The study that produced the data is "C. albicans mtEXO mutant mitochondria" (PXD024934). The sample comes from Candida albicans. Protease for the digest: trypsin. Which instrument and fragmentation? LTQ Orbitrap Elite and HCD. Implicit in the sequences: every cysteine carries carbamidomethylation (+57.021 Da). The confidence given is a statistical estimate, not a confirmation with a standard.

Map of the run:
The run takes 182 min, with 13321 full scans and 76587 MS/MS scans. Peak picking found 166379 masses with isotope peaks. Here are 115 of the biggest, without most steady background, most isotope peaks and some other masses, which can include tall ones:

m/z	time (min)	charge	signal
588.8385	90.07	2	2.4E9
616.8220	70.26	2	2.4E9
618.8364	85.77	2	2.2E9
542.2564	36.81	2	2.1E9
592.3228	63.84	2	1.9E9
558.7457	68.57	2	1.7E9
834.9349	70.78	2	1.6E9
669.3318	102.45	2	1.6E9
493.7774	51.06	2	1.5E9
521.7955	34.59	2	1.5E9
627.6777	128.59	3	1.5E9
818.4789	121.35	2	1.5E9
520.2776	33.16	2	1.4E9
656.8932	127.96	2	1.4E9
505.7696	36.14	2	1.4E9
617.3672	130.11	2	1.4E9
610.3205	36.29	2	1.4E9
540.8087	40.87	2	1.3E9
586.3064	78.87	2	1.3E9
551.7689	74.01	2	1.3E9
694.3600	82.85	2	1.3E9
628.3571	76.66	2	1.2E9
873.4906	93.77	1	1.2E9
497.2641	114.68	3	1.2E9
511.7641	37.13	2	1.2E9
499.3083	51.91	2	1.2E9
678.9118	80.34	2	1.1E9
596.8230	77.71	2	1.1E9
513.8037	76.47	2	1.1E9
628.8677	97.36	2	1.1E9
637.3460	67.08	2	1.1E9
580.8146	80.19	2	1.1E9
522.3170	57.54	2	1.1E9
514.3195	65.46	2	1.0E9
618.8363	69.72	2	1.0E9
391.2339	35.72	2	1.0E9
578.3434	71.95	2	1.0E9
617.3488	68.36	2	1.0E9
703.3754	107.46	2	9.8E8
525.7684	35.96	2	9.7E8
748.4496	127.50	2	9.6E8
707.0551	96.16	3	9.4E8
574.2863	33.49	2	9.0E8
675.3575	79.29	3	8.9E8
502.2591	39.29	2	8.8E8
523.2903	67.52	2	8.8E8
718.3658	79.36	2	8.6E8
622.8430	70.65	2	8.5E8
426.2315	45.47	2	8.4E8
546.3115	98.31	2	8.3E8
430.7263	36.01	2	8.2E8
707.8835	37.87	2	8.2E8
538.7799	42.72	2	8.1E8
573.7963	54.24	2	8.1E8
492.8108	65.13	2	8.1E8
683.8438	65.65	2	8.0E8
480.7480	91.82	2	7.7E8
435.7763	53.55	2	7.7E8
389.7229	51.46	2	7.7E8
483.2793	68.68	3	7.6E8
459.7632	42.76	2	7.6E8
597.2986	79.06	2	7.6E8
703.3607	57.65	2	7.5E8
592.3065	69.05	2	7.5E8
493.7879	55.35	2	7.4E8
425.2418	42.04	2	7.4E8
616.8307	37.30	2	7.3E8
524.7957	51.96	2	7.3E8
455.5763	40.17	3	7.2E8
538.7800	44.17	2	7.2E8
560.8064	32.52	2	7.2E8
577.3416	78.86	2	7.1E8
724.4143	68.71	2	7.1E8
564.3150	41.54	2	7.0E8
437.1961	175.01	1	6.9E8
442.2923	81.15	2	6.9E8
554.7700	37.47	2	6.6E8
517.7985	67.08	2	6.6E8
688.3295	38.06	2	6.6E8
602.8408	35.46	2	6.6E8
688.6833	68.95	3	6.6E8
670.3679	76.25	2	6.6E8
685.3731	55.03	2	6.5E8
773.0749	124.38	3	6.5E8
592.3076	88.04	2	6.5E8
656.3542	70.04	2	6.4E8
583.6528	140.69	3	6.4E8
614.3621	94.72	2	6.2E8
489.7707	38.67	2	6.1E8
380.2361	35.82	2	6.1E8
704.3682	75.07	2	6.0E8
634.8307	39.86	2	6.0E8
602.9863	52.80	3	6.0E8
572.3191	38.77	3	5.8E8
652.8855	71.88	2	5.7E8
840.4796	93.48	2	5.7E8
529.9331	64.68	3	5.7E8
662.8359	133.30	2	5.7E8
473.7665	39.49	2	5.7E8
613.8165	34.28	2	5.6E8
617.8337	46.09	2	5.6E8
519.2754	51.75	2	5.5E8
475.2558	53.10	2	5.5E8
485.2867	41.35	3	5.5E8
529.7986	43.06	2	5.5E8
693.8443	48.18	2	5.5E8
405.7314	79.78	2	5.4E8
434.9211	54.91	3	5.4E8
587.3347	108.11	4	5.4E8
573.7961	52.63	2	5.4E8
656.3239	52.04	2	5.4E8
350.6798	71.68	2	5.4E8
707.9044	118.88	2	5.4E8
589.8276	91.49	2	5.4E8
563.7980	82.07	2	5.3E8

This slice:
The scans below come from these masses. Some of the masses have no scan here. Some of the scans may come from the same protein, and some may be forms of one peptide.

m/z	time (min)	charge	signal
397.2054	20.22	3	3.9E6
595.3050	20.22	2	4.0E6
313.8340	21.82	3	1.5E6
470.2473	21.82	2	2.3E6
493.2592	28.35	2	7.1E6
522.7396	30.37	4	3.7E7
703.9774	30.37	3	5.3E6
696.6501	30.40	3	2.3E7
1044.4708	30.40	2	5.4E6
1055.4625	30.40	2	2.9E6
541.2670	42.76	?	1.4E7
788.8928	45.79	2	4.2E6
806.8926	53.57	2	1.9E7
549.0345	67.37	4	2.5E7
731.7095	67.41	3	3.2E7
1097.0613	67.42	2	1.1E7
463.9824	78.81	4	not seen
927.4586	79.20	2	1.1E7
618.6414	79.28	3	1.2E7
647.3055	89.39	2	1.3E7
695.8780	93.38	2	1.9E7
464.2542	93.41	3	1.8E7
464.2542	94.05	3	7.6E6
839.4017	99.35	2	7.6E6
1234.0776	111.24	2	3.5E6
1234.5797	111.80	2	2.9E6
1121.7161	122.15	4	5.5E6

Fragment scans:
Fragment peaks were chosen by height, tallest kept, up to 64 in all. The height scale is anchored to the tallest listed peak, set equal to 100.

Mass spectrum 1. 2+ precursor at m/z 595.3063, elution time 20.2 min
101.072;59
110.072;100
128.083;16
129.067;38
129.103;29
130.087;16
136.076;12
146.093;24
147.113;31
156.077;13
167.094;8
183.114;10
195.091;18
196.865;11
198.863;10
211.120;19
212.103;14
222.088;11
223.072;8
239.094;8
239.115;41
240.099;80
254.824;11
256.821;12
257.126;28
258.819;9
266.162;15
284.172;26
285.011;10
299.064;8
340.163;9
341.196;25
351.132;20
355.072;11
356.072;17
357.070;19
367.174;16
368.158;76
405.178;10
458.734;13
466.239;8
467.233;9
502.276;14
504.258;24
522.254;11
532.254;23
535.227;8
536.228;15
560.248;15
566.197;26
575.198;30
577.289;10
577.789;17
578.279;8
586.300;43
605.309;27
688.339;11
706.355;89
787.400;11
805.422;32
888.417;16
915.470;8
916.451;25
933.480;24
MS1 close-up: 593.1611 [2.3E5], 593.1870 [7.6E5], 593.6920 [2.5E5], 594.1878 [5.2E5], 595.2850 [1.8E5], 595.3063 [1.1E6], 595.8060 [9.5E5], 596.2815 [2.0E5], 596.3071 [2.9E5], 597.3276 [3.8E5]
Fragment matches:
147.113: y1 +K
284.172: y2 +H
341.196: y3 +G
504.258: y4 +Y
605.309: y5 +T
706.355: y6 +T
805.422: y7 +V
933.480: y8 +Q
257.126: b2 +QQ
522.254: b9(2+)
129.103: y1-H2O
130.087: y1-NH3
266.162: y2-H2O
688.339: y6-H2O
915.470: y8-H2O
916.451: y8-NH3
458.734: y8-NH3(2+)
239.115: b2-H2O
240.099: b2-NH3
367.174: b3-H2O
368.158: b3-NH3
466.239: b4-H2O
467.233: b4-NH3
888.417: b8-H2O
101.072: a1
586.300: parent-H2O(2+)
110.072: immonium H
136.076: immonium Y
Likeliest peptide: QQQVTTYGHK (99%)
From: Dolichyl-phosphate-mannose--protein mannosyltransferase 2 (PMT2, Q5ADM9)

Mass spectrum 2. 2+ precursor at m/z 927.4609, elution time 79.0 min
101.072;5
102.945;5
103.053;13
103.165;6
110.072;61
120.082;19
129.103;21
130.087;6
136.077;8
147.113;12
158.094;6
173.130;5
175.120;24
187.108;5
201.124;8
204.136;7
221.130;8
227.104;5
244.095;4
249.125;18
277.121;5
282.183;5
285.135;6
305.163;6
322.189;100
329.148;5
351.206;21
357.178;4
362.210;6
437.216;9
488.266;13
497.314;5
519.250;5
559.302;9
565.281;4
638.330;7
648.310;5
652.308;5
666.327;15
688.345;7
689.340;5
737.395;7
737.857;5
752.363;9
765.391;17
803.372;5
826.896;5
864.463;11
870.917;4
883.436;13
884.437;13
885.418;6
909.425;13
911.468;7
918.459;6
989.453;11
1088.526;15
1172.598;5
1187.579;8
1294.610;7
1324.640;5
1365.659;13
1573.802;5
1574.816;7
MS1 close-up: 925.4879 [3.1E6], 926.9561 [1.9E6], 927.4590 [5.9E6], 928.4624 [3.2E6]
Fragment matches:
147.113: y1 +K
204.136: y2 +G
351.206: y3 +F
488.266: y4 +H
559.302: y5 +A
688.345: y6 +E
803.372: y7 +D
989.453: y8 +W
1088.526: y9 +V
1187.579: y10 +V
1324.640: y11 +H
826.896: y14(2+) +VND
201.124: b2 +IS
666.327: b6
765.391: b7 +V
864.463: b8 +V
1294.610: b11 +WDE
1365.659: b12 +A
129.103: y1-H2O
130.087: y1-NH3
187.108: y2-NH3
282.183: b3-H2O
648.310: b6-H2O
173.130: a2
638.330: a6
737.395: a7
918.459: parent-NH3(2+)
285.135: internal HF
329.148: internal VND
110.072: immonium H
120.082: immonium F
Likeliest peptide: ISVNDHVVWDEAHFGK via the M+1 peak (99%)
From: Dolichyl-phosphate-mannose--protein mannosyltransferase 2 (PMT2, Q5ADM9)

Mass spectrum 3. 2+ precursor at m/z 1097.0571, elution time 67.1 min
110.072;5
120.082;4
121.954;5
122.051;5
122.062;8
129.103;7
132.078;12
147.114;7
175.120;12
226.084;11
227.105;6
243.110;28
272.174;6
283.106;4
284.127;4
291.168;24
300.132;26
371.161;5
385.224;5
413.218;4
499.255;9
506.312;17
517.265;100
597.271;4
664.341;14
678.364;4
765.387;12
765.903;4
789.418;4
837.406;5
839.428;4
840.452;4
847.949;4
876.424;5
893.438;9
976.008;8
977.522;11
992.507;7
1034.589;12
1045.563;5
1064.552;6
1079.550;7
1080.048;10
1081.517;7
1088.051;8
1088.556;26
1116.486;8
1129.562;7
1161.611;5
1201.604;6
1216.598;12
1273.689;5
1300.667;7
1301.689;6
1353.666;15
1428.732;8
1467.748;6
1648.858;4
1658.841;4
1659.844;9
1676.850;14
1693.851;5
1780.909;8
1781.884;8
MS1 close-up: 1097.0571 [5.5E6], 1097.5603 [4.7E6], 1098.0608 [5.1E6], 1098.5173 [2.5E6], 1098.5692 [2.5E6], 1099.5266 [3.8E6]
Fragment matches:
147.114: y1 +K
291.168: y3 +GS
517.265: y5 +PE
664.341: y6 +F
765.387: y7 +T
893.438: y8 +Q
992.507: y9 +V
1129.562: y10 +H
1216.598: y11 +S
1353.666: y12 +H
1693.851: y16
1780.909: y17 +S
976.008: y19(2+) +GL
243.110: b2 +NQ
300.132: b3 +G
413.218: b4 +L
840.452: b9
977.522: b10 +H
1064.552: b11 +S
1201.604: b12 +H
1300.667: b13 +V
1428.732: b14 +Q
1676.850: b16 +TF
129.103: y1-H2O
499.255: y5-H2O
876.424: y8-NH3
226.084: b2-NH3
283.106: b3-NH3
597.271: b7-NH3
1658.841: b16-H2O
1659.844: b16-NH3
385.224: a4
1648.858: a16
1088.051: parent-H2O(2+)
1088.556: parent-NH3(2+)
227.105: internal PE
284.127: internal PEG
371.161: internal PEGS
110.072: immonium H
120.082: immonium F
Likeliest peptide: NQGLSGGLLHSHVQTFPEGSK (99%)
From: Dolichyl-phosphate-mannose--protein mannosyltransferase 2 (PMT2, Q5ADM9)

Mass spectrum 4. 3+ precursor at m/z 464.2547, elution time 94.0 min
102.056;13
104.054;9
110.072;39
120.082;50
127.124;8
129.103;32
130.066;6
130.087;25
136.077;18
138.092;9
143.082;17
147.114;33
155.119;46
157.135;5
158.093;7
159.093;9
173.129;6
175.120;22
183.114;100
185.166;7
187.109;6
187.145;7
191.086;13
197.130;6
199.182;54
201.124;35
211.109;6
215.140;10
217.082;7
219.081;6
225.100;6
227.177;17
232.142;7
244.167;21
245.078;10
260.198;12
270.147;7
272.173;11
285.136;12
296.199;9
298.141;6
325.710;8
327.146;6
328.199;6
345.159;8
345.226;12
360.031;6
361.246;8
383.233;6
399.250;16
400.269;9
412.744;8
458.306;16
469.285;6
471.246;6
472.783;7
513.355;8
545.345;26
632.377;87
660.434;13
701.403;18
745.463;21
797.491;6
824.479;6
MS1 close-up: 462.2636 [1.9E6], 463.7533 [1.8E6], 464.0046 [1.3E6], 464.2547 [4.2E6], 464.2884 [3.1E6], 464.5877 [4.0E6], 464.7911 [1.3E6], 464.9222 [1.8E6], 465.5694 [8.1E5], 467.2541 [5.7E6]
Fragment matches:
147.114: y1 +K
260.198: y2 +L
361.246: y3 +T
660.434: y6 +SVI
797.491: y7 +H
399.250: y7(2+)
472.783: y8(2+) +F
129.103: y1-H2O
130.087: y1-NH3
211.109: b2-H2O
298.141: b3-H2O
102.056: a1
201.124: a2
104.054: immonium M
110.072: immonium H
120.082: immonium F
Likeliest peptide: EVSMFHSVITLK (99%)
From: Dolichyl-phosphate-mannose--protein mannosyltransferase 2 (PMT2, Q5ADM9)
Likely also present: LIEDVTDELSSHLKPR (4+, m/z 463.75): y1 175.120, b2 227.177, y2 272.173, y3 400.269, b4 471.246, y4 513.355, y7 824.479

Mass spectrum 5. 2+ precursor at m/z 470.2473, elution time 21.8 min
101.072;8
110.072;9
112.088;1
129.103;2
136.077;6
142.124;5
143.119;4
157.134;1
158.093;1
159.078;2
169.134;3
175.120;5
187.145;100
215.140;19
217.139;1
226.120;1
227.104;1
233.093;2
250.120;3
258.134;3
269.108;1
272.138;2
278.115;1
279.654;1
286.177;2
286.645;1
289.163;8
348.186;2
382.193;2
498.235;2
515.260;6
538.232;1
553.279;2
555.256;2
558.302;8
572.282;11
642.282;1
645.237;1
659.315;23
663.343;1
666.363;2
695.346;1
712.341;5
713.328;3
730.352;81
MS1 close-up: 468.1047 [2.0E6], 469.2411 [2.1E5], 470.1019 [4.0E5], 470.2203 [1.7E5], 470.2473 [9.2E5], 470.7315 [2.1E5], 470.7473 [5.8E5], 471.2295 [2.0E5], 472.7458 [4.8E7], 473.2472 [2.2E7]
Fragment matches:
175.120: y1 +R
558.302: y5
279.654: y5(2+)
348.186: y6(2+) +H
382.193: b3 +LMH
158.093: y1-NH3
217.139: a2
101.072: immonium Q
110.072: immonium H
112.088: immonium R-NH3
Likeliest peptide: LMHPQTGR (90%)
From: Dolichyl-phosphate-mannose--protein mannosyltransferase 2 (PMT2, Q5ADM9)

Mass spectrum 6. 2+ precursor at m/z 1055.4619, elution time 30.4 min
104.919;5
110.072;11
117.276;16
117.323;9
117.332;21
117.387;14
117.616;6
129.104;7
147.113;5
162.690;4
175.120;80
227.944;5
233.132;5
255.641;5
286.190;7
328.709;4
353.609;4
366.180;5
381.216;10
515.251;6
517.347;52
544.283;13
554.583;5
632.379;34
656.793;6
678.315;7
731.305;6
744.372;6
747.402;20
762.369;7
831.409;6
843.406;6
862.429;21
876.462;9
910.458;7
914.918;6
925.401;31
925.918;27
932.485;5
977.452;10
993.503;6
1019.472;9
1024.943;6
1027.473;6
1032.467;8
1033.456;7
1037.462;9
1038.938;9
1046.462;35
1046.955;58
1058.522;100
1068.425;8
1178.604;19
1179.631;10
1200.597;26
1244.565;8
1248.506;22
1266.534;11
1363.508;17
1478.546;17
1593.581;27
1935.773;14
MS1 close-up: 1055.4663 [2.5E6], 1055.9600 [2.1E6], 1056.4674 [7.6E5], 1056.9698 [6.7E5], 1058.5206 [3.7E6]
Fragment matches:
175.120: y1 +R
517.347: y4 +TLK
632.379: y5 +D
747.402: y6 +D
862.429: y7 +D
977.452: y8 +D
925.401: y16(2+)
1248.506: b11
1363.508: b12 +D
1478.546: b13 +D
1593.581: b14 +D
1935.773: b17 +TLK
286.190: y2-NH3
233.132: a2
1046.462: parent-H2O(2+)
1046.955: parent-NH3(2+)
110.072: immonium H
Likeliest peptide: YPHQQGEAAEDDDDTLKR + a sodium ion in place of a proton (+21.982 Da) (site open) (40%); other (60%)
From: Dolichyl-phosphate-mannose--protein mannosyltransferase 2 (PMT2, Q5ADM9), if the peptide is right

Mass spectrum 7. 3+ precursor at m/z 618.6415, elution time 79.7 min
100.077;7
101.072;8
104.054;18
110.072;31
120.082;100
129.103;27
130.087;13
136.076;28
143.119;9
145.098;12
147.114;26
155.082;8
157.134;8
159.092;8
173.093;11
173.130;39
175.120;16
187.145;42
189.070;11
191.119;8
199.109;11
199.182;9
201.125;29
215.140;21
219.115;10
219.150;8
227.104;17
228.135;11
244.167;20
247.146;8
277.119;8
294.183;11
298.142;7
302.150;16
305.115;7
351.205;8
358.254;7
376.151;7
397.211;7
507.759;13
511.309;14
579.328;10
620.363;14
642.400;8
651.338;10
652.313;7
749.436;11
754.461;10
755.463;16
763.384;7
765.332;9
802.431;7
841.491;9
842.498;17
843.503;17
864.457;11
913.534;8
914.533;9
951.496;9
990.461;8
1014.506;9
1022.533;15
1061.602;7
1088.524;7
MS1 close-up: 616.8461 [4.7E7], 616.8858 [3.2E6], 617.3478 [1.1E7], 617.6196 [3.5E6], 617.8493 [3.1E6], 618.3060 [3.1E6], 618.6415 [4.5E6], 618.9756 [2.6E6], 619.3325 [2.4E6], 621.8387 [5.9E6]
Fragment matches:
147.114: y1 +K
351.205: y3 +FG
1088.524: y9
201.125: b2 +IS
864.457: b8
129.103: y1-H2O
130.087: y1-NH3
397.211: b4-NH3
173.130: a2
110.072: immonium H
120.082: immonium F
159.092: immonium W
Likeliest peptide: ISVNDHVVWDEAHFGK via the M+1 peak (70%); other (30%)
From: Dolichyl-phosphate-mannose--protein mannosyltransferase 2 (PMT2, Q5ADM9), if the peptide is right

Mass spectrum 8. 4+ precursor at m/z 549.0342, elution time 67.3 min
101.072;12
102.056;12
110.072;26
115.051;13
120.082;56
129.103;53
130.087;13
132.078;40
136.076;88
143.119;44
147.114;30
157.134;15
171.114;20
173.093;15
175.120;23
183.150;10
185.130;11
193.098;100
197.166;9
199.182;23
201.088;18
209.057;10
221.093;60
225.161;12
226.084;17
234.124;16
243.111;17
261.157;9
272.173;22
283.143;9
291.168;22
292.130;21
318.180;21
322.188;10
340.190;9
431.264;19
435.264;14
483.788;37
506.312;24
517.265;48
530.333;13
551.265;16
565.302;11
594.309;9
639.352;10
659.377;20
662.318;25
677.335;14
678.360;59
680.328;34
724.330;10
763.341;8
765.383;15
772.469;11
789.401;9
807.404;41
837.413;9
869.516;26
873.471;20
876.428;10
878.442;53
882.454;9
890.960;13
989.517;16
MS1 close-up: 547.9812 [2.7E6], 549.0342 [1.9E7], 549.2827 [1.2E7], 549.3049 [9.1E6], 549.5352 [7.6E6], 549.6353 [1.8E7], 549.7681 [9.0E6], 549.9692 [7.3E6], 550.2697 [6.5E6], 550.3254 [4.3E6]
The same neutral mass as scan 3, in a different charge state and at about the same time. Shared peaks include scan 3's b2, y1, y3, y5 and y7.
Fragment matches:
147.114: y1 +K
291.168: y3 +GS
517.265: y5 +PE
765.383: y7 +TF
677.335: y12(2+)
565.302: y16(3+)
890.960: y17(2+) +S
594.309: y17(3+)
243.111: b2 +NQ
129.103: y1-H2O
130.087: y1-NH3
226.084: b2-NH3
101.072: immonium Q
102.056: immonium E
110.072: immonium H
120.082: immonium F
Likeliest peptide: NQGLSGGLLHSHVQTFPEGSK (90%)
From: Dolichyl-phosphate-mannose--protein mannosyltransferase 2 (PMT2, Q5ADM9)

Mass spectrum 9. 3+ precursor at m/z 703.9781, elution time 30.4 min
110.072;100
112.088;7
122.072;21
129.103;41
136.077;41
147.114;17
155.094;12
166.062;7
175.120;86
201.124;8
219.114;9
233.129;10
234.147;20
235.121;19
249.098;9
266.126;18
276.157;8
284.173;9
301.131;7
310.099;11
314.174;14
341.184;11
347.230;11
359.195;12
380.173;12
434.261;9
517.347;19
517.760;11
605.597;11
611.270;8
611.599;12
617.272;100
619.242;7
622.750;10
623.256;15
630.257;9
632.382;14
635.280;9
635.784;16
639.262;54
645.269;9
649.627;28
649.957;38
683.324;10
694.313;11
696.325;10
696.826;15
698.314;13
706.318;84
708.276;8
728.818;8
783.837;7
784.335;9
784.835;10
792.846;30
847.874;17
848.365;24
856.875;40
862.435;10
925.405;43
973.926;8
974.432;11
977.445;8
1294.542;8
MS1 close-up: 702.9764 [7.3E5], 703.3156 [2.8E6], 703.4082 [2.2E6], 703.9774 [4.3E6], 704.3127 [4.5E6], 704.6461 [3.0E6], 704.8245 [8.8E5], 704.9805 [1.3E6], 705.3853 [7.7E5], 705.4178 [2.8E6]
Fragment matches:
175.120: y1 +R
517.347: y4 +TLK
632.382: y5 +D
862.435: y7 +DD
635.784: y11(2+)
728.818: y13(2+) +GE
792.846: y14(2+) +Q
856.875: y15(2+) +Q
925.405: y16(2+) +H
617.272: y16(3+)
973.926: y17(2+) +P
649.627: y17(3+)
783.837: y14-H2O(2+)
784.335: y14-NH3(2+)
847.874: y15-H2O(2+)
848.365: y15-NH3(2+)
380.173: b3-H2O
233.129: a2
110.072: immonium H
112.088: immonium R-NH3
136.077: immonium Y
649.957: y17(3+)+i
784.835: y14-NH3(2+)+i
974.432: y17(2+)+i
Likeliest peptide: YPHQQGEAAEDDDDTLKR plus a sodium ion in place of a proton (+21.982 Da), site not determined (90%)
From: Dolichyl-phosphate-mannose--protein mannosyltransferase 2 (PMT2, Q5ADM9)

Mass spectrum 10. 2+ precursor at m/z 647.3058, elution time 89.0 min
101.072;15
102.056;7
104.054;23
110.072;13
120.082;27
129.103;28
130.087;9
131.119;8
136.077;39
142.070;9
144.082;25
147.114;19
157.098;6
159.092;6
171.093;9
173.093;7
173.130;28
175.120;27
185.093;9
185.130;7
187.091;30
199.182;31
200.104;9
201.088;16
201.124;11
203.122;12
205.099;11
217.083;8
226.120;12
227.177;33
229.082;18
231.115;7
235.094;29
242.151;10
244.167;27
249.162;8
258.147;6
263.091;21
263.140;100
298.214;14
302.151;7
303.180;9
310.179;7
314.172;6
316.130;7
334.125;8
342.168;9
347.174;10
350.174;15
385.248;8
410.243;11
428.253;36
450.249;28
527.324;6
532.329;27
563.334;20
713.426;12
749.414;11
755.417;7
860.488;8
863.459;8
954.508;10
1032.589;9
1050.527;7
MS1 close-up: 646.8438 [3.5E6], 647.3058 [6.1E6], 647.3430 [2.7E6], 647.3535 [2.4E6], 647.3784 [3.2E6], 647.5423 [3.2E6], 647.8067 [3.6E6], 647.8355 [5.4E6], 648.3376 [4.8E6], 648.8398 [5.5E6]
Fragment matches:
175.120: y1 +R
303.180: y2 +Q
450.249: y3 +F
563.334: y4 +I
749.414: y5 +W
863.459: y6 +N
101.072: immonium Q
120.082: immonium F
159.092: immonium W
Likeliest peptide: DSNNNWIFQR (90%)
From: Dolichyl-phosphate-mannose--protein mannosyltransferase 2 (PMT2, Q5ADM9)

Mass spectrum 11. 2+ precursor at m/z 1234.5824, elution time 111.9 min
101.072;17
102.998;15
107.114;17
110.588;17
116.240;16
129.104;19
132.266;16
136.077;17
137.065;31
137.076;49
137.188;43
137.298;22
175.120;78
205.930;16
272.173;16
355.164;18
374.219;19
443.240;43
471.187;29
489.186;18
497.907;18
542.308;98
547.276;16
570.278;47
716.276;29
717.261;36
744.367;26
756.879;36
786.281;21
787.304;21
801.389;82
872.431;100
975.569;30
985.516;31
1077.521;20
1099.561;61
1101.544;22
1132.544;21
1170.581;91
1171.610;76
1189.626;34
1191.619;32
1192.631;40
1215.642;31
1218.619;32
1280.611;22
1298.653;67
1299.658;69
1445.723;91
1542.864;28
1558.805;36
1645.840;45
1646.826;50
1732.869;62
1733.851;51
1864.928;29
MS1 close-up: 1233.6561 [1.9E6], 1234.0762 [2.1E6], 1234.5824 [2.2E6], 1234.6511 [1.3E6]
Fragment matches:
175.120: y1 +R
272.173: y2 +P
443.240: y5 +GGG
542.308: y6 +V
744.367: y8 +SD
801.389: y9 +G
872.431: y10 +A
985.516: y11 +L
1099.561: y12 +N
1170.581: y13 +A
1298.653: y14 +Q
1445.723: y15 +F
1558.805: y16 +L
1645.840: y17 +S
1732.869: y18 +S
471.187: b6-H2O
716.276: b8-H2O
717.261: b8-NH3
101.072: immonium Q
1299.658: y14+i
Likeliest peptide: SGTGDANMSSLFQANLAGSDVGGGPR via the M+2 peak (99%)
From: Dolichyl-phosphate-mannose--protein mannosyltransferase 2 (PMT2, Q5ADM9)

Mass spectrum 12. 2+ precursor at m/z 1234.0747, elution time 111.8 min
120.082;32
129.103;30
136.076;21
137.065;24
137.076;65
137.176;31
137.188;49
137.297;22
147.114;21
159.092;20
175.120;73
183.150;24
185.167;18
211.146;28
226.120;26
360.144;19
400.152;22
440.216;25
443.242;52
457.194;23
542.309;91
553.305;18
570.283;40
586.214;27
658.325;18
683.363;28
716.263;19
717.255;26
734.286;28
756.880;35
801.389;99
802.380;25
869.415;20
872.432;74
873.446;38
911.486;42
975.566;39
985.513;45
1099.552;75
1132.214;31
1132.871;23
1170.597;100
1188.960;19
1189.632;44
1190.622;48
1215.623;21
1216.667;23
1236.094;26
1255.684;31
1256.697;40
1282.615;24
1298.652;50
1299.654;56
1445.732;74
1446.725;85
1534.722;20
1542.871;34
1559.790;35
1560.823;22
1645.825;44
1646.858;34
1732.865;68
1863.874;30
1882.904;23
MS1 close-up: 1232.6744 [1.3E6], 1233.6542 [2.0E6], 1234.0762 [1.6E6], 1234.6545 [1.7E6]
Fragment matches:
175.120: y1 +R
443.242: y5
542.309: y6 +V
801.389: y9 +GSD
872.432: y10 +A
985.513: y11 +L
1099.552: y12 +N
1170.597: y13 +A
1298.652: y14 +Q
1445.732: y15 +F
1645.825: y17 +SL
1732.865: y18 +S
1863.874: y19 +M
734.286: b8
400.152: b5-H2O
586.214: b7-NH3
716.263: b8-H2O
717.255: b8-NH3
120.082: immonium F
1299.654: y14+i
1446.725: y15+i
Likeliest peptide: SGTGDANMSSLFQANLAGSDVGGGPR via the M+1 peak (99%)
From: Dolichyl-phosphate-mannose--protein mannosyltransferase 2 (PMT2, Q5ADM9)

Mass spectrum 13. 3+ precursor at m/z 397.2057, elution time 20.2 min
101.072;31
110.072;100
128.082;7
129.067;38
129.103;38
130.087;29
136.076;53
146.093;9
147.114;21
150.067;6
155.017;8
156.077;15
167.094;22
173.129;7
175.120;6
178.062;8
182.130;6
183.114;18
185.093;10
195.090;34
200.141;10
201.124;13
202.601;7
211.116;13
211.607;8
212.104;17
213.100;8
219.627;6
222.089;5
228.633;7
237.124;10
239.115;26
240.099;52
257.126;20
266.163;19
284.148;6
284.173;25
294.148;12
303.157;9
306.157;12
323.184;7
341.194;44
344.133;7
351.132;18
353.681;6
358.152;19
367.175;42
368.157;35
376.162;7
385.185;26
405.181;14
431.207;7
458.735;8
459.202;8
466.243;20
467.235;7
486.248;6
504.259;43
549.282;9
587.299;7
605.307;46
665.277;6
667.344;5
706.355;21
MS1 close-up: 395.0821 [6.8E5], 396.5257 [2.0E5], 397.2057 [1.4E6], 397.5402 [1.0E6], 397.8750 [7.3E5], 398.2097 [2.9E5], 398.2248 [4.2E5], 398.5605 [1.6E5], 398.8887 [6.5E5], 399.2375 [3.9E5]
Same neutral mass as scan 1, in a different charge state and at about the same time. Recurring here: that scan's b2, y1, y2, y3, y4, y5 and y6.
Fragment matches:
147.114: y1 +K
284.173: y2 +H
341.194: y3 +G
504.259: y4 +Y
605.307: y5 +T
303.157: y5(2+)
706.355: y6 +T
353.681: y6(2+)
257.126: b2 +QQ
385.185: b3 +Q
129.103: y1-H2O
130.087: y1-NH3
266.163: y2-H2O
323.184: y3-H2O
486.248: y4-H2O
587.299: y5-H2O
294.148: y5-H2O(2+)
458.735: y8-NH3(2+)
239.115: b2-H2O
240.099: b2-NH3
367.175: b3-H2O
368.157: b3-NH3
466.243: b4-H2O
101.072: a1
167.094: internal GH-CO
173.129: internal VT-CO
183.114: internal VT-H2O
195.090: internal GH
201.124: internal VT
358.152: internal YGH
459.202: internal TYGH
110.072: immonium H
136.076: immonium Y
Likeliest peptide: QQQVTTYGHK (99%)
From: Dolichyl-phosphate-mannose--protein mannosyltransferase 2 (PMT2, Q5ADM9)

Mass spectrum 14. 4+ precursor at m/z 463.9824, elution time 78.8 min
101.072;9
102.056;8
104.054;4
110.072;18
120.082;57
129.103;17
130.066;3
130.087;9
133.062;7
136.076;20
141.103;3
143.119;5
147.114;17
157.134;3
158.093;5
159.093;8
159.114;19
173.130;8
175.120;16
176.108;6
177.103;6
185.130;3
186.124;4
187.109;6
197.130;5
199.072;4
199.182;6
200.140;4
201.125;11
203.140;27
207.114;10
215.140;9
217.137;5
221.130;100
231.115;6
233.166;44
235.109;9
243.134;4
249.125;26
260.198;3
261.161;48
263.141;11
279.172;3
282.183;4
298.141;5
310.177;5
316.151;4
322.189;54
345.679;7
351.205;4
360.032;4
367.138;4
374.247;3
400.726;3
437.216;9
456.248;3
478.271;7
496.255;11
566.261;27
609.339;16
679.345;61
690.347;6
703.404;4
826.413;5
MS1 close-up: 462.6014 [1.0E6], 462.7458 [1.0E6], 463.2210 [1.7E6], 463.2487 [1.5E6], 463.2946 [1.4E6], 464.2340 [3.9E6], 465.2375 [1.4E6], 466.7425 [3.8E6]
Fragment matches:
147.114: y1 +K
351.205: y3 +FG
176.108: y3(2+)
201.125: b2 +IS
129.103: y1-H2O
130.087: y1-NH3
186.124: y2-H2O
187.109: y2-NH3
282.183: b3-H2O
173.130: a2
102.056: immonium E
110.072: immonium H
120.082: immonium F
159.093: immonium W
Likeliest peptide: ISVNDHVVWDEAHFGK (60%); other (40%)
From: Dolichyl-phosphate-mannose--protein mannosyltransferase 2 (PMT2, Q5ADM9), if the peptide is right
Likely also present: TFIEDFR (2+, m/z 464.23): y1 175.120, b2 249.125, y2 322.189, y3 437.216, y4 566.261, y5 679.345, y6 826.413

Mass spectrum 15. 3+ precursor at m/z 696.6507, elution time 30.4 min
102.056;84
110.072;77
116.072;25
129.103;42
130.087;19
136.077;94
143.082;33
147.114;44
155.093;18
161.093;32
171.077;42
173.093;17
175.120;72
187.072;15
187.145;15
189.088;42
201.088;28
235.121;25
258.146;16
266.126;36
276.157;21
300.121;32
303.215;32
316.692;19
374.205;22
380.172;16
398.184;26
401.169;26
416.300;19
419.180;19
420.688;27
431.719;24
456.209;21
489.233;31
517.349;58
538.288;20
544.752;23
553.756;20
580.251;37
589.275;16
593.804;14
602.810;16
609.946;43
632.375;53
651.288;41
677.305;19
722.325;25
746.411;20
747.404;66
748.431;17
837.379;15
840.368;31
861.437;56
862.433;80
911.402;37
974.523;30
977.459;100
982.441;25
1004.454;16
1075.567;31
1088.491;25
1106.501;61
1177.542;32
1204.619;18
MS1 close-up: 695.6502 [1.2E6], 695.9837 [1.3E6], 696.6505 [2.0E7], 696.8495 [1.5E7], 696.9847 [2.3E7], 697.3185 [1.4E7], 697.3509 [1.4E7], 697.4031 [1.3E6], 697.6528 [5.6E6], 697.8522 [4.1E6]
Relative to scan 9, this peptide measures about 21.98 Da lighter. Recurring here: scan 9's y1, y4, y5 and y7. Shifted by that mass, divided by the ion's charge: that scan's y16(3+) to 609.946.
Fragment matches:
175.120: y1 +R
303.215: y2 +K
416.300: y3 +L
517.349: y4 +T
632.375: y5 +D
316.692: y5(2+)
747.404: y6 +D
374.205: y6(2+)
862.433: y7 +D
431.719: y7(2+)
977.459: y8 +D
489.233: y8(2+)
1106.501: y9 +E
553.756: y9(2+)
1177.542: y10 +A
589.275: y10(2+)
609.946: y16(3+)
398.184: b3 +YPH
840.368: b7
420.688: b7(2+)
911.402: b8 +A
456.209: b8(2+)
982.441: b9 +A
1088.491: y9-H2O
544.752: y9-H2O(2+)
380.172: b3-H2O
143.082: internal AA
173.093: internal EA-CO
187.072: internal GE
201.088: internal EA
235.121: internal PH
266.126: internal HQ
401.169: internal EAAE
677.305: internal PHQQGE
102.056: immonium E
110.072: immonium H
136.077: immonium Y
Likeliest peptide: YPHQQGEAAEDDDDTLKR (99%)
From: Dolichyl-phosphate-mannose--protein mannosyltransferase 2 (PMT2, Q5ADM9)

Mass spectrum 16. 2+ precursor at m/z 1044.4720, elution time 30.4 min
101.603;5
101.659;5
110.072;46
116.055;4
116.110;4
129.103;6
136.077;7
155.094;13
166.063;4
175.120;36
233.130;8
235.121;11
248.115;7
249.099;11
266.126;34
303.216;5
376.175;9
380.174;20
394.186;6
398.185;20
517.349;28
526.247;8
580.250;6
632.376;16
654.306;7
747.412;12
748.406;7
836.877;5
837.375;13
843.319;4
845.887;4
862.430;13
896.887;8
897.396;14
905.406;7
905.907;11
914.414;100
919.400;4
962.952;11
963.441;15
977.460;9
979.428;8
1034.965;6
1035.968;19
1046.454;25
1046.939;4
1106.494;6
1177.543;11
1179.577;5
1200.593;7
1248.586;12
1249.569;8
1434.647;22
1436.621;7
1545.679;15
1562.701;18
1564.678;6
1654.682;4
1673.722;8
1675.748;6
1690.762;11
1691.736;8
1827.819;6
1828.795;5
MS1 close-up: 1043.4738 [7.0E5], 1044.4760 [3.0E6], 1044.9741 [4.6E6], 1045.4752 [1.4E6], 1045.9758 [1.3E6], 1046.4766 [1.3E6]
The same neutral mass as scan 15, at another charge and at about the same time. Shared peaks include that scan's y2, y4, y5, y6, y7, y8, y9 and y10.
Fragment matches:
175.120: y1 +R
303.216: y2 +K
517.349: y4 +TL
632.376: y5 +D
747.412: y6 +D
862.430: y7 +D
977.460: y8 +D
1106.494: y9 +E
1177.543: y10 +A
1248.586: y11 +A
1434.647: y13 +GE
1562.701: y14 +Q
1690.762: y15 +Q
845.887: y15(2+)
1827.819: y16 +H
914.414: y16(2+)
962.952: y17(2+) +P
398.185: b3 +YPH
526.247: b4 +Q
654.306: b5 +Q
1545.679: y14-NH3
1673.722: y15-NH3
836.877: y15-H2O(2+)
837.375: y15-NH3(2+)
905.406: y16-H2O(2+)
905.907: y16-NH3(2+)
380.174: b3-H2O
233.130: a2
1035.968: parent-NH3(2+)
235.121: internal PH
266.126: internal HQ
394.186: internal HQQ
110.072: immonium H
136.077: immonium Y
Likeliest peptide: YPHQQGEAAEDDDDTLKR (99%)
From: Dolichyl-phosphate-mannose--protein mannosyltransferase 2 (PMT2, Q5ADM9)

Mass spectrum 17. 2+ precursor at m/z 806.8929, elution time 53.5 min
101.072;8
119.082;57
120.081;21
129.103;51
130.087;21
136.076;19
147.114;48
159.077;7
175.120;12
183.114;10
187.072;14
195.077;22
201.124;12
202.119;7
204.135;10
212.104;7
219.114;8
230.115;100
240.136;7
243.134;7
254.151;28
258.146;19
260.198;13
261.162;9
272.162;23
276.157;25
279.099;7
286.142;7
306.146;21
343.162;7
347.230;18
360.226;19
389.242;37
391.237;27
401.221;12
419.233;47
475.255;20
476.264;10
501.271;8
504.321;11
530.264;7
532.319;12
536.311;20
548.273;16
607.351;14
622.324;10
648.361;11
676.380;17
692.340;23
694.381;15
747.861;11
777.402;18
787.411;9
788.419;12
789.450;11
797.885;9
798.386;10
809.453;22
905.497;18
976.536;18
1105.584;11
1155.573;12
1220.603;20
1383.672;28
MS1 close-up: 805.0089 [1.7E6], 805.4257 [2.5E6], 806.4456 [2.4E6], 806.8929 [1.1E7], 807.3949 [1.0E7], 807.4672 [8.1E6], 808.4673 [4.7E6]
Fragment matches:
147.114: y1 +K
260.198: y2 +L
347.230: y3 +S
648.361: y6 +TAE
777.402: y7 +E
905.497: y8 +K
976.536: y9 +A
1105.584: y10 +E
1220.603: y11 +D
1383.672: y12 +Y
692.340: y12(2+)
230.115: b2 +TQ
129.103: y1-H2O
130.087: y1-NH3
747.861: y13-NH3(2+)
212.104: b2-H2O
202.119: a2
797.885: parent-H2O(2+)
798.386: parent-NH3(2+)
101.072: immonium Q
136.076: immonium Y
Likeliest peptide: TQYDEAKETAESLK (99%)
From: Dolichyl-phosphate-mannose--protein mannosyltransferase 2 (PMT2, Q5ADM9)

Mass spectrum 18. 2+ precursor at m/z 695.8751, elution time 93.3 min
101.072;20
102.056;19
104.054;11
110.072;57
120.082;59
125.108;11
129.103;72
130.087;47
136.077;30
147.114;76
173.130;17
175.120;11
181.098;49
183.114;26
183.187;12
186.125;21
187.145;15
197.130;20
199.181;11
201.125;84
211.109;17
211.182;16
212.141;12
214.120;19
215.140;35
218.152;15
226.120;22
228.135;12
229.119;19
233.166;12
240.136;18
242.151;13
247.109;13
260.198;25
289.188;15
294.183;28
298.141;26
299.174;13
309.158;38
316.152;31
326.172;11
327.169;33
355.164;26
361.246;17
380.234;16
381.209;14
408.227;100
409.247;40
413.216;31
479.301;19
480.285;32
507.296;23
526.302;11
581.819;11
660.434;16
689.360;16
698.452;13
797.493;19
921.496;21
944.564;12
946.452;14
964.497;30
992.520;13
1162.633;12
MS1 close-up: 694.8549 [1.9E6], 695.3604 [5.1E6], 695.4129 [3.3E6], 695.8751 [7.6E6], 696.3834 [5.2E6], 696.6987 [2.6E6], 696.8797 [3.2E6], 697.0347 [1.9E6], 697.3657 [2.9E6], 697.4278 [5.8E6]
Same neutral mass as scan 4, at another charge. The peaks in common include that scan's y1, y2, y3, y6 and y7.
Fragment matches:
147.114: y1 +K
260.198: y2 +L
361.246: y3 +T
660.434: y6 +SVI
797.493: y7 +H
944.564: y8 +F
1162.633: y10 +SM
581.819: y10(2+)
229.119: b2 +EV
316.152: b3 +S
129.103: y1-H2O
130.087: y1-NH3
211.109: b2-H2O
298.141: b3-H2O
102.056: a1
201.125: a2
104.054: immonium M
110.072: immonium H
120.082: immonium F
Likeliest peptide: EVSMFHSVITLK (99%)
From: Dolichyl-phosphate-mannose--protein mannosyltransferase 2 (PMT2, Q5ADM9)

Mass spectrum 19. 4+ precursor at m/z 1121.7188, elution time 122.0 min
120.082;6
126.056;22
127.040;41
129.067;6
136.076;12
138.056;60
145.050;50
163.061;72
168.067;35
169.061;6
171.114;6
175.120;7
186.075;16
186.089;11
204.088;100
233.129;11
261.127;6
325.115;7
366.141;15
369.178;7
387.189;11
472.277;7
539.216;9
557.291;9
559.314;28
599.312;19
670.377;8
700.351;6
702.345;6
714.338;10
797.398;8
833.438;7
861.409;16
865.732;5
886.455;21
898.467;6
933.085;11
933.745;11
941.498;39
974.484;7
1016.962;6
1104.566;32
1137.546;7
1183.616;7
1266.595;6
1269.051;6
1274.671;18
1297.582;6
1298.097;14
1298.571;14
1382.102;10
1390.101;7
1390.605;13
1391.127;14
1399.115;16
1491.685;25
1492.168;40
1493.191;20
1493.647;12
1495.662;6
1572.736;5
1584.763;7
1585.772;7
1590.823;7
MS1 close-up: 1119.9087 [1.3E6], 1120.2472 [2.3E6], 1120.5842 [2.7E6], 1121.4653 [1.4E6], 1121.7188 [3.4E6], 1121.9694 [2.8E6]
Fragment matches:
175.120: y1 +R
599.312: y5
714.338: y6 +D
861.409: y7 +F
974.484: y8 +I
1137.546: y9 +Y
1266.595: y10 +E
1297.582: y22(2+)
186.089: b2 +GQ
169.061: b2-NH3
1495.662: b14-H2O
138.056: ox HexNAc fragment
168.067: ox HexNAc-2H2O
186.075: ox HexNAc-H2O
204.088: ox HexNAc
366.141: ox HexHexNAc
1390.101: Y0(2+)
1491.685: Y1(2+)
539.216: internal PYYD
120.082: immonium F
136.076: immonium Y
1390.605: Y0(2+)+i
Likeliest peptide: GQPYYDTSGN(HexNAc6Hex3)TTDIEYIFDGMHVR (90%)
From: Dolichyl-phosphate-mannose--protein mannosyltransferase 2 (PMT2, Q5ADM9)

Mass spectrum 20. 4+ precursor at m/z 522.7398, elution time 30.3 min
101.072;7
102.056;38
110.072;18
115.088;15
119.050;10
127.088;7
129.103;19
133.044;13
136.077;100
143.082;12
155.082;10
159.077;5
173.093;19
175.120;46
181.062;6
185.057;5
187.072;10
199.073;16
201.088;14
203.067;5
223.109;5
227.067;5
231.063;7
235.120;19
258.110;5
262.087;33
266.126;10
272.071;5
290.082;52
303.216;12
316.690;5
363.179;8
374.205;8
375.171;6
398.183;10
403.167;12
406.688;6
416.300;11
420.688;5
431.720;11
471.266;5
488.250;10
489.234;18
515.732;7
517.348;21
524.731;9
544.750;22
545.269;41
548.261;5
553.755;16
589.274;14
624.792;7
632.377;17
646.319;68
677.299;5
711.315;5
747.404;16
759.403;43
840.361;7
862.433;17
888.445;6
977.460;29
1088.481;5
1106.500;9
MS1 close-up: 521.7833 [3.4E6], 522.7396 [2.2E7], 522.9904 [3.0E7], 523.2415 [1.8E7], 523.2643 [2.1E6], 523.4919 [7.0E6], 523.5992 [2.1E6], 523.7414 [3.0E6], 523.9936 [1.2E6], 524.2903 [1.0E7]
The same neutral mass as scan 15, at another charge and at about the same time. Shared peaks include that scan's y6(2+), y7, y7(2+), y8, y8(2+), y9, y9(2+) and y10(2+).
Fragment matches:
175.120: y1 +R
303.216: y2 +K
416.300: y3 +L
517.348: y4 +T
632.377: y5 +D
316.690: y5(2+)
747.404: y6 +D
374.205: y6(2+)
862.433: y7 +D
431.720: y7(2+)
977.460: y8 +D
489.234: y8(2+)
1106.500: y9 +E
553.755: y9(2+)
589.274: y10(2+) +A
624.792: y11(2+) +A
398.183: b3 +YPH
840.361: b7
420.688: b7(2+)
544.750: y9-H2O(2+)
115.088: internal AA-CO
143.082: internal AA
159.077: internal GE-CO
173.093: internal EA-CO
187.072: internal GE
201.088: internal EA
203.067: internal DD-CO
231.063: internal DD
235.120: internal PH
258.110: internal GEA
266.126: internal HQ
363.179: internal PHQ
548.261: internal PHQQG
101.072: immonium Q
102.056: immonium E
110.072: immonium H
136.077: immonium Y
Likeliest peptide: YPHQQGEAAEDDDDTLKR (99%)
From: Dolichyl-phosphate-mannose--protein mannosyltransferase 2 (PMT2, Q5ADM9)

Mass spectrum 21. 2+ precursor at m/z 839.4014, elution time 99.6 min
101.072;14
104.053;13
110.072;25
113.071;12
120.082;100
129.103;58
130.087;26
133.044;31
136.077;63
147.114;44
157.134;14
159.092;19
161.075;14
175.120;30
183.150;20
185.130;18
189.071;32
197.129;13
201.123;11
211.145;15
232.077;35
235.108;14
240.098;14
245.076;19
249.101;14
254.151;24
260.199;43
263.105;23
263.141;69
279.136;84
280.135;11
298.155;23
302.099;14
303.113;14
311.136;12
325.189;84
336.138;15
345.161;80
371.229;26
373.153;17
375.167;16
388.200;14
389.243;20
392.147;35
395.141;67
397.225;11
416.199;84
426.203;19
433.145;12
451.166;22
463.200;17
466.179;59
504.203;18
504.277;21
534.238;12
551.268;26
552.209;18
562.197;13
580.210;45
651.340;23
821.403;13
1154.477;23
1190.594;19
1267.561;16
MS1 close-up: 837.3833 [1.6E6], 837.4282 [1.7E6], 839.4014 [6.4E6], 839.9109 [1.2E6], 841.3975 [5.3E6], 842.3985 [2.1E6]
Fragment matches: none
Likeliest peptide: not identified

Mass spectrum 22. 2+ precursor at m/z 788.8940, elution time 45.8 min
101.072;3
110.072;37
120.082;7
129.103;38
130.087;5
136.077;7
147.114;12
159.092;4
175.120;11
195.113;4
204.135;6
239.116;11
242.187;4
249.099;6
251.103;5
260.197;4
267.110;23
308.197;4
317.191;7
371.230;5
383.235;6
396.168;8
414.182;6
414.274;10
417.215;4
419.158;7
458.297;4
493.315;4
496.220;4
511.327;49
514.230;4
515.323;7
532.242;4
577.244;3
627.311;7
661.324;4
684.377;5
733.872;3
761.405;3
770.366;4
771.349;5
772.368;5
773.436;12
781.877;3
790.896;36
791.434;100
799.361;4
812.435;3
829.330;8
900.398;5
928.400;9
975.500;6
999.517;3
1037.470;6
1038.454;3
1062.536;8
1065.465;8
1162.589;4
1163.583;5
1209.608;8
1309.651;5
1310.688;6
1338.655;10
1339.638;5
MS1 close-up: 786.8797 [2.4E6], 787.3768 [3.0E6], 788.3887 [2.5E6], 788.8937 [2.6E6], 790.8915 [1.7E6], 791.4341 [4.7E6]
Fragment matches:
147.114: y1 +K
204.135: y2 +G
414.274: y4 +PL
511.327: y5 +P
267.110: b2 +HE
414.182: b3 +F
577.244: b4 +Y
829.330: b6 +HD
928.400: b7 +V
1065.465: b8 +H
129.103: y1-H2O
130.087: y1-NH3
249.099: b2-H2O
396.168: b3-H2O
239.116: a2
1037.470: a8
308.197: internal PPL
110.072: immonium H
120.082: immonium F
136.077: immonium Y
Likeliest peptide: HEFYHDVHPPLGK via the M+1 peak (99%)
From: Dolichyl-phosphate-mannose--protein mannosyltransferase 2 (PMT2, Q5ADM9)

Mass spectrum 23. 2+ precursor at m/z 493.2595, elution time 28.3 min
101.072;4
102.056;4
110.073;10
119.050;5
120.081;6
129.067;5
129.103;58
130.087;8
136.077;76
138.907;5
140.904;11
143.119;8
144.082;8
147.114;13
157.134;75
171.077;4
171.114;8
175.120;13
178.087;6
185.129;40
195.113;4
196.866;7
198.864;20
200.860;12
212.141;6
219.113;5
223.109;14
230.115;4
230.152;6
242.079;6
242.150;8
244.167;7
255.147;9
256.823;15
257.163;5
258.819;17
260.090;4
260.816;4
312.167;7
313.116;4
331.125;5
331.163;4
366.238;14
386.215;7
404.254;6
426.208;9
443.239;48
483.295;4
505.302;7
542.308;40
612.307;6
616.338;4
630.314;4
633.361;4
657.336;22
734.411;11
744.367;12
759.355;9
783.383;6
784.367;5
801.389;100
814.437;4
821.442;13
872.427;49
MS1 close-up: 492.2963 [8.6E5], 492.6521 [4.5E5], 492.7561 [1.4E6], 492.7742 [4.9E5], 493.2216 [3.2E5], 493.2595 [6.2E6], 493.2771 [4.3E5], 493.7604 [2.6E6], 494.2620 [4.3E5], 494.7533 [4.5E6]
Fragment matches:
175.120: y1 +R
386.215: y4 +GGP
443.239: y5 +G
542.308: y6 +V
657.336: y7 +D
744.367: y8 +S
801.389: y9 +G
872.427: y10 +A
185.129: b2 +LA
242.150: b3 +G
255.147: y2-NH3
312.167: y3-NH3
426.208: y5-NH3
783.383: y9-H2O
784.367: y9-NH3
157.134: a2
101.072: internal AG-CO
129.067: internal AG
242.079: internal GSD-H2O
260.090: internal GSD
331.125: internal AGSD
Likeliest peptide: LAGSDVGGGPR (99%)
From: Dolichyl-phosphate-mannose--protein mannosyltransferase 2 (PMT2, Q5ADM9)

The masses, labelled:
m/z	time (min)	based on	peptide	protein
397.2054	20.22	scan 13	QQQVTTYGHK	PMT2
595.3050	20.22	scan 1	QQQVTTYGHK	PMT2
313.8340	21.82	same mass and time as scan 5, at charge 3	LMHPQTGR	PMT2
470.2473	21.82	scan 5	LMHPQTGR	PMT2
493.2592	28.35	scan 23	LAGSDVGGGPR	PMT2
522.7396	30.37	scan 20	YPHQQGEAAEDDDDTLKR	PMT2
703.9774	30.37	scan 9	YPHQQGEAAEDDDDTLKR with a sodium ion in place of a proton (+21.982 Da) (unlocalised)	PMT2
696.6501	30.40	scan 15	YPHQQGEAAEDDDDTLKR	PMT2
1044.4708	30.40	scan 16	YPHQQGEAAEDDDDTLKR	PMT2
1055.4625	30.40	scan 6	YPHQQGEAAEDDDDTLKR, carrying a sodium ion in place of a proton (+21.982 Da) at an undetermined site (only a guess)	PMT2, if the peptide is right
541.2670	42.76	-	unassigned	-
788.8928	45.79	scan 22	HEFYHDVHPPLGK via the M+1 peak	PMT2
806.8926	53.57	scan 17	TQYDEAKETAESLK	PMT2
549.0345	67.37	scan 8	NQGLSGGLLHSHVQTFPEGSK	PMT2
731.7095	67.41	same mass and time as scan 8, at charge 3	NQGLSGGLLHSHVQTFPEGSK	PMT2
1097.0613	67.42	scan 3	NQGLSGGLLHSHVQTFPEGSK	PMT2
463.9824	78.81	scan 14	ISVNDHVVWDEAHFGK (uncertain)	PMT2, if the peptide is right
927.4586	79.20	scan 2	ISVNDHVVWDEAHFGK via the M+1 peak	PMT2
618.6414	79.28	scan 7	ISVNDHVVWDEAHFGK via the M+1 peak (uncertain)	PMT2, if the peptide is right
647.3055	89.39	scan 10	DSNNNWIFQR	PMT2
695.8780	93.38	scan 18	EVSMFHSVITLK	PMT2
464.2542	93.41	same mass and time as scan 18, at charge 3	EVSMFHSVITLK	PMT2
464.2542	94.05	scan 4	EVSMFHSVITLK	PMT2
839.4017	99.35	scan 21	unassigned	-
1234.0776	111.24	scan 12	SGTGDANMSSLFQANLAGSDVGGGPR via the M+1 peak	PMT2
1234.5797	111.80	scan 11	SGTGDANMSSLFQANLAGSDVGGGPR via the M+2 peak	PMT2
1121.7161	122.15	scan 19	GQPYYDTSGN(HexNAc6Hex3)TTDIEYIFDGMHVR	PMT2

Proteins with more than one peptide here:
- Scans 1, 2, 3, 4, 5, 8, 9, 10, 11, 12, 13, 15, 16, 17, 18, 19, 20, 22 and 23: 12 peptides of Dolichyl-phosphate-mannose--protein mannosyltransferase 2 (PMT2, Q5ADM9). These scans cover residues 30-61, 84-99, 107-119, 318-396 and 399-430 of its 769 residues. Scans 6, 7 and 14 may belong here too.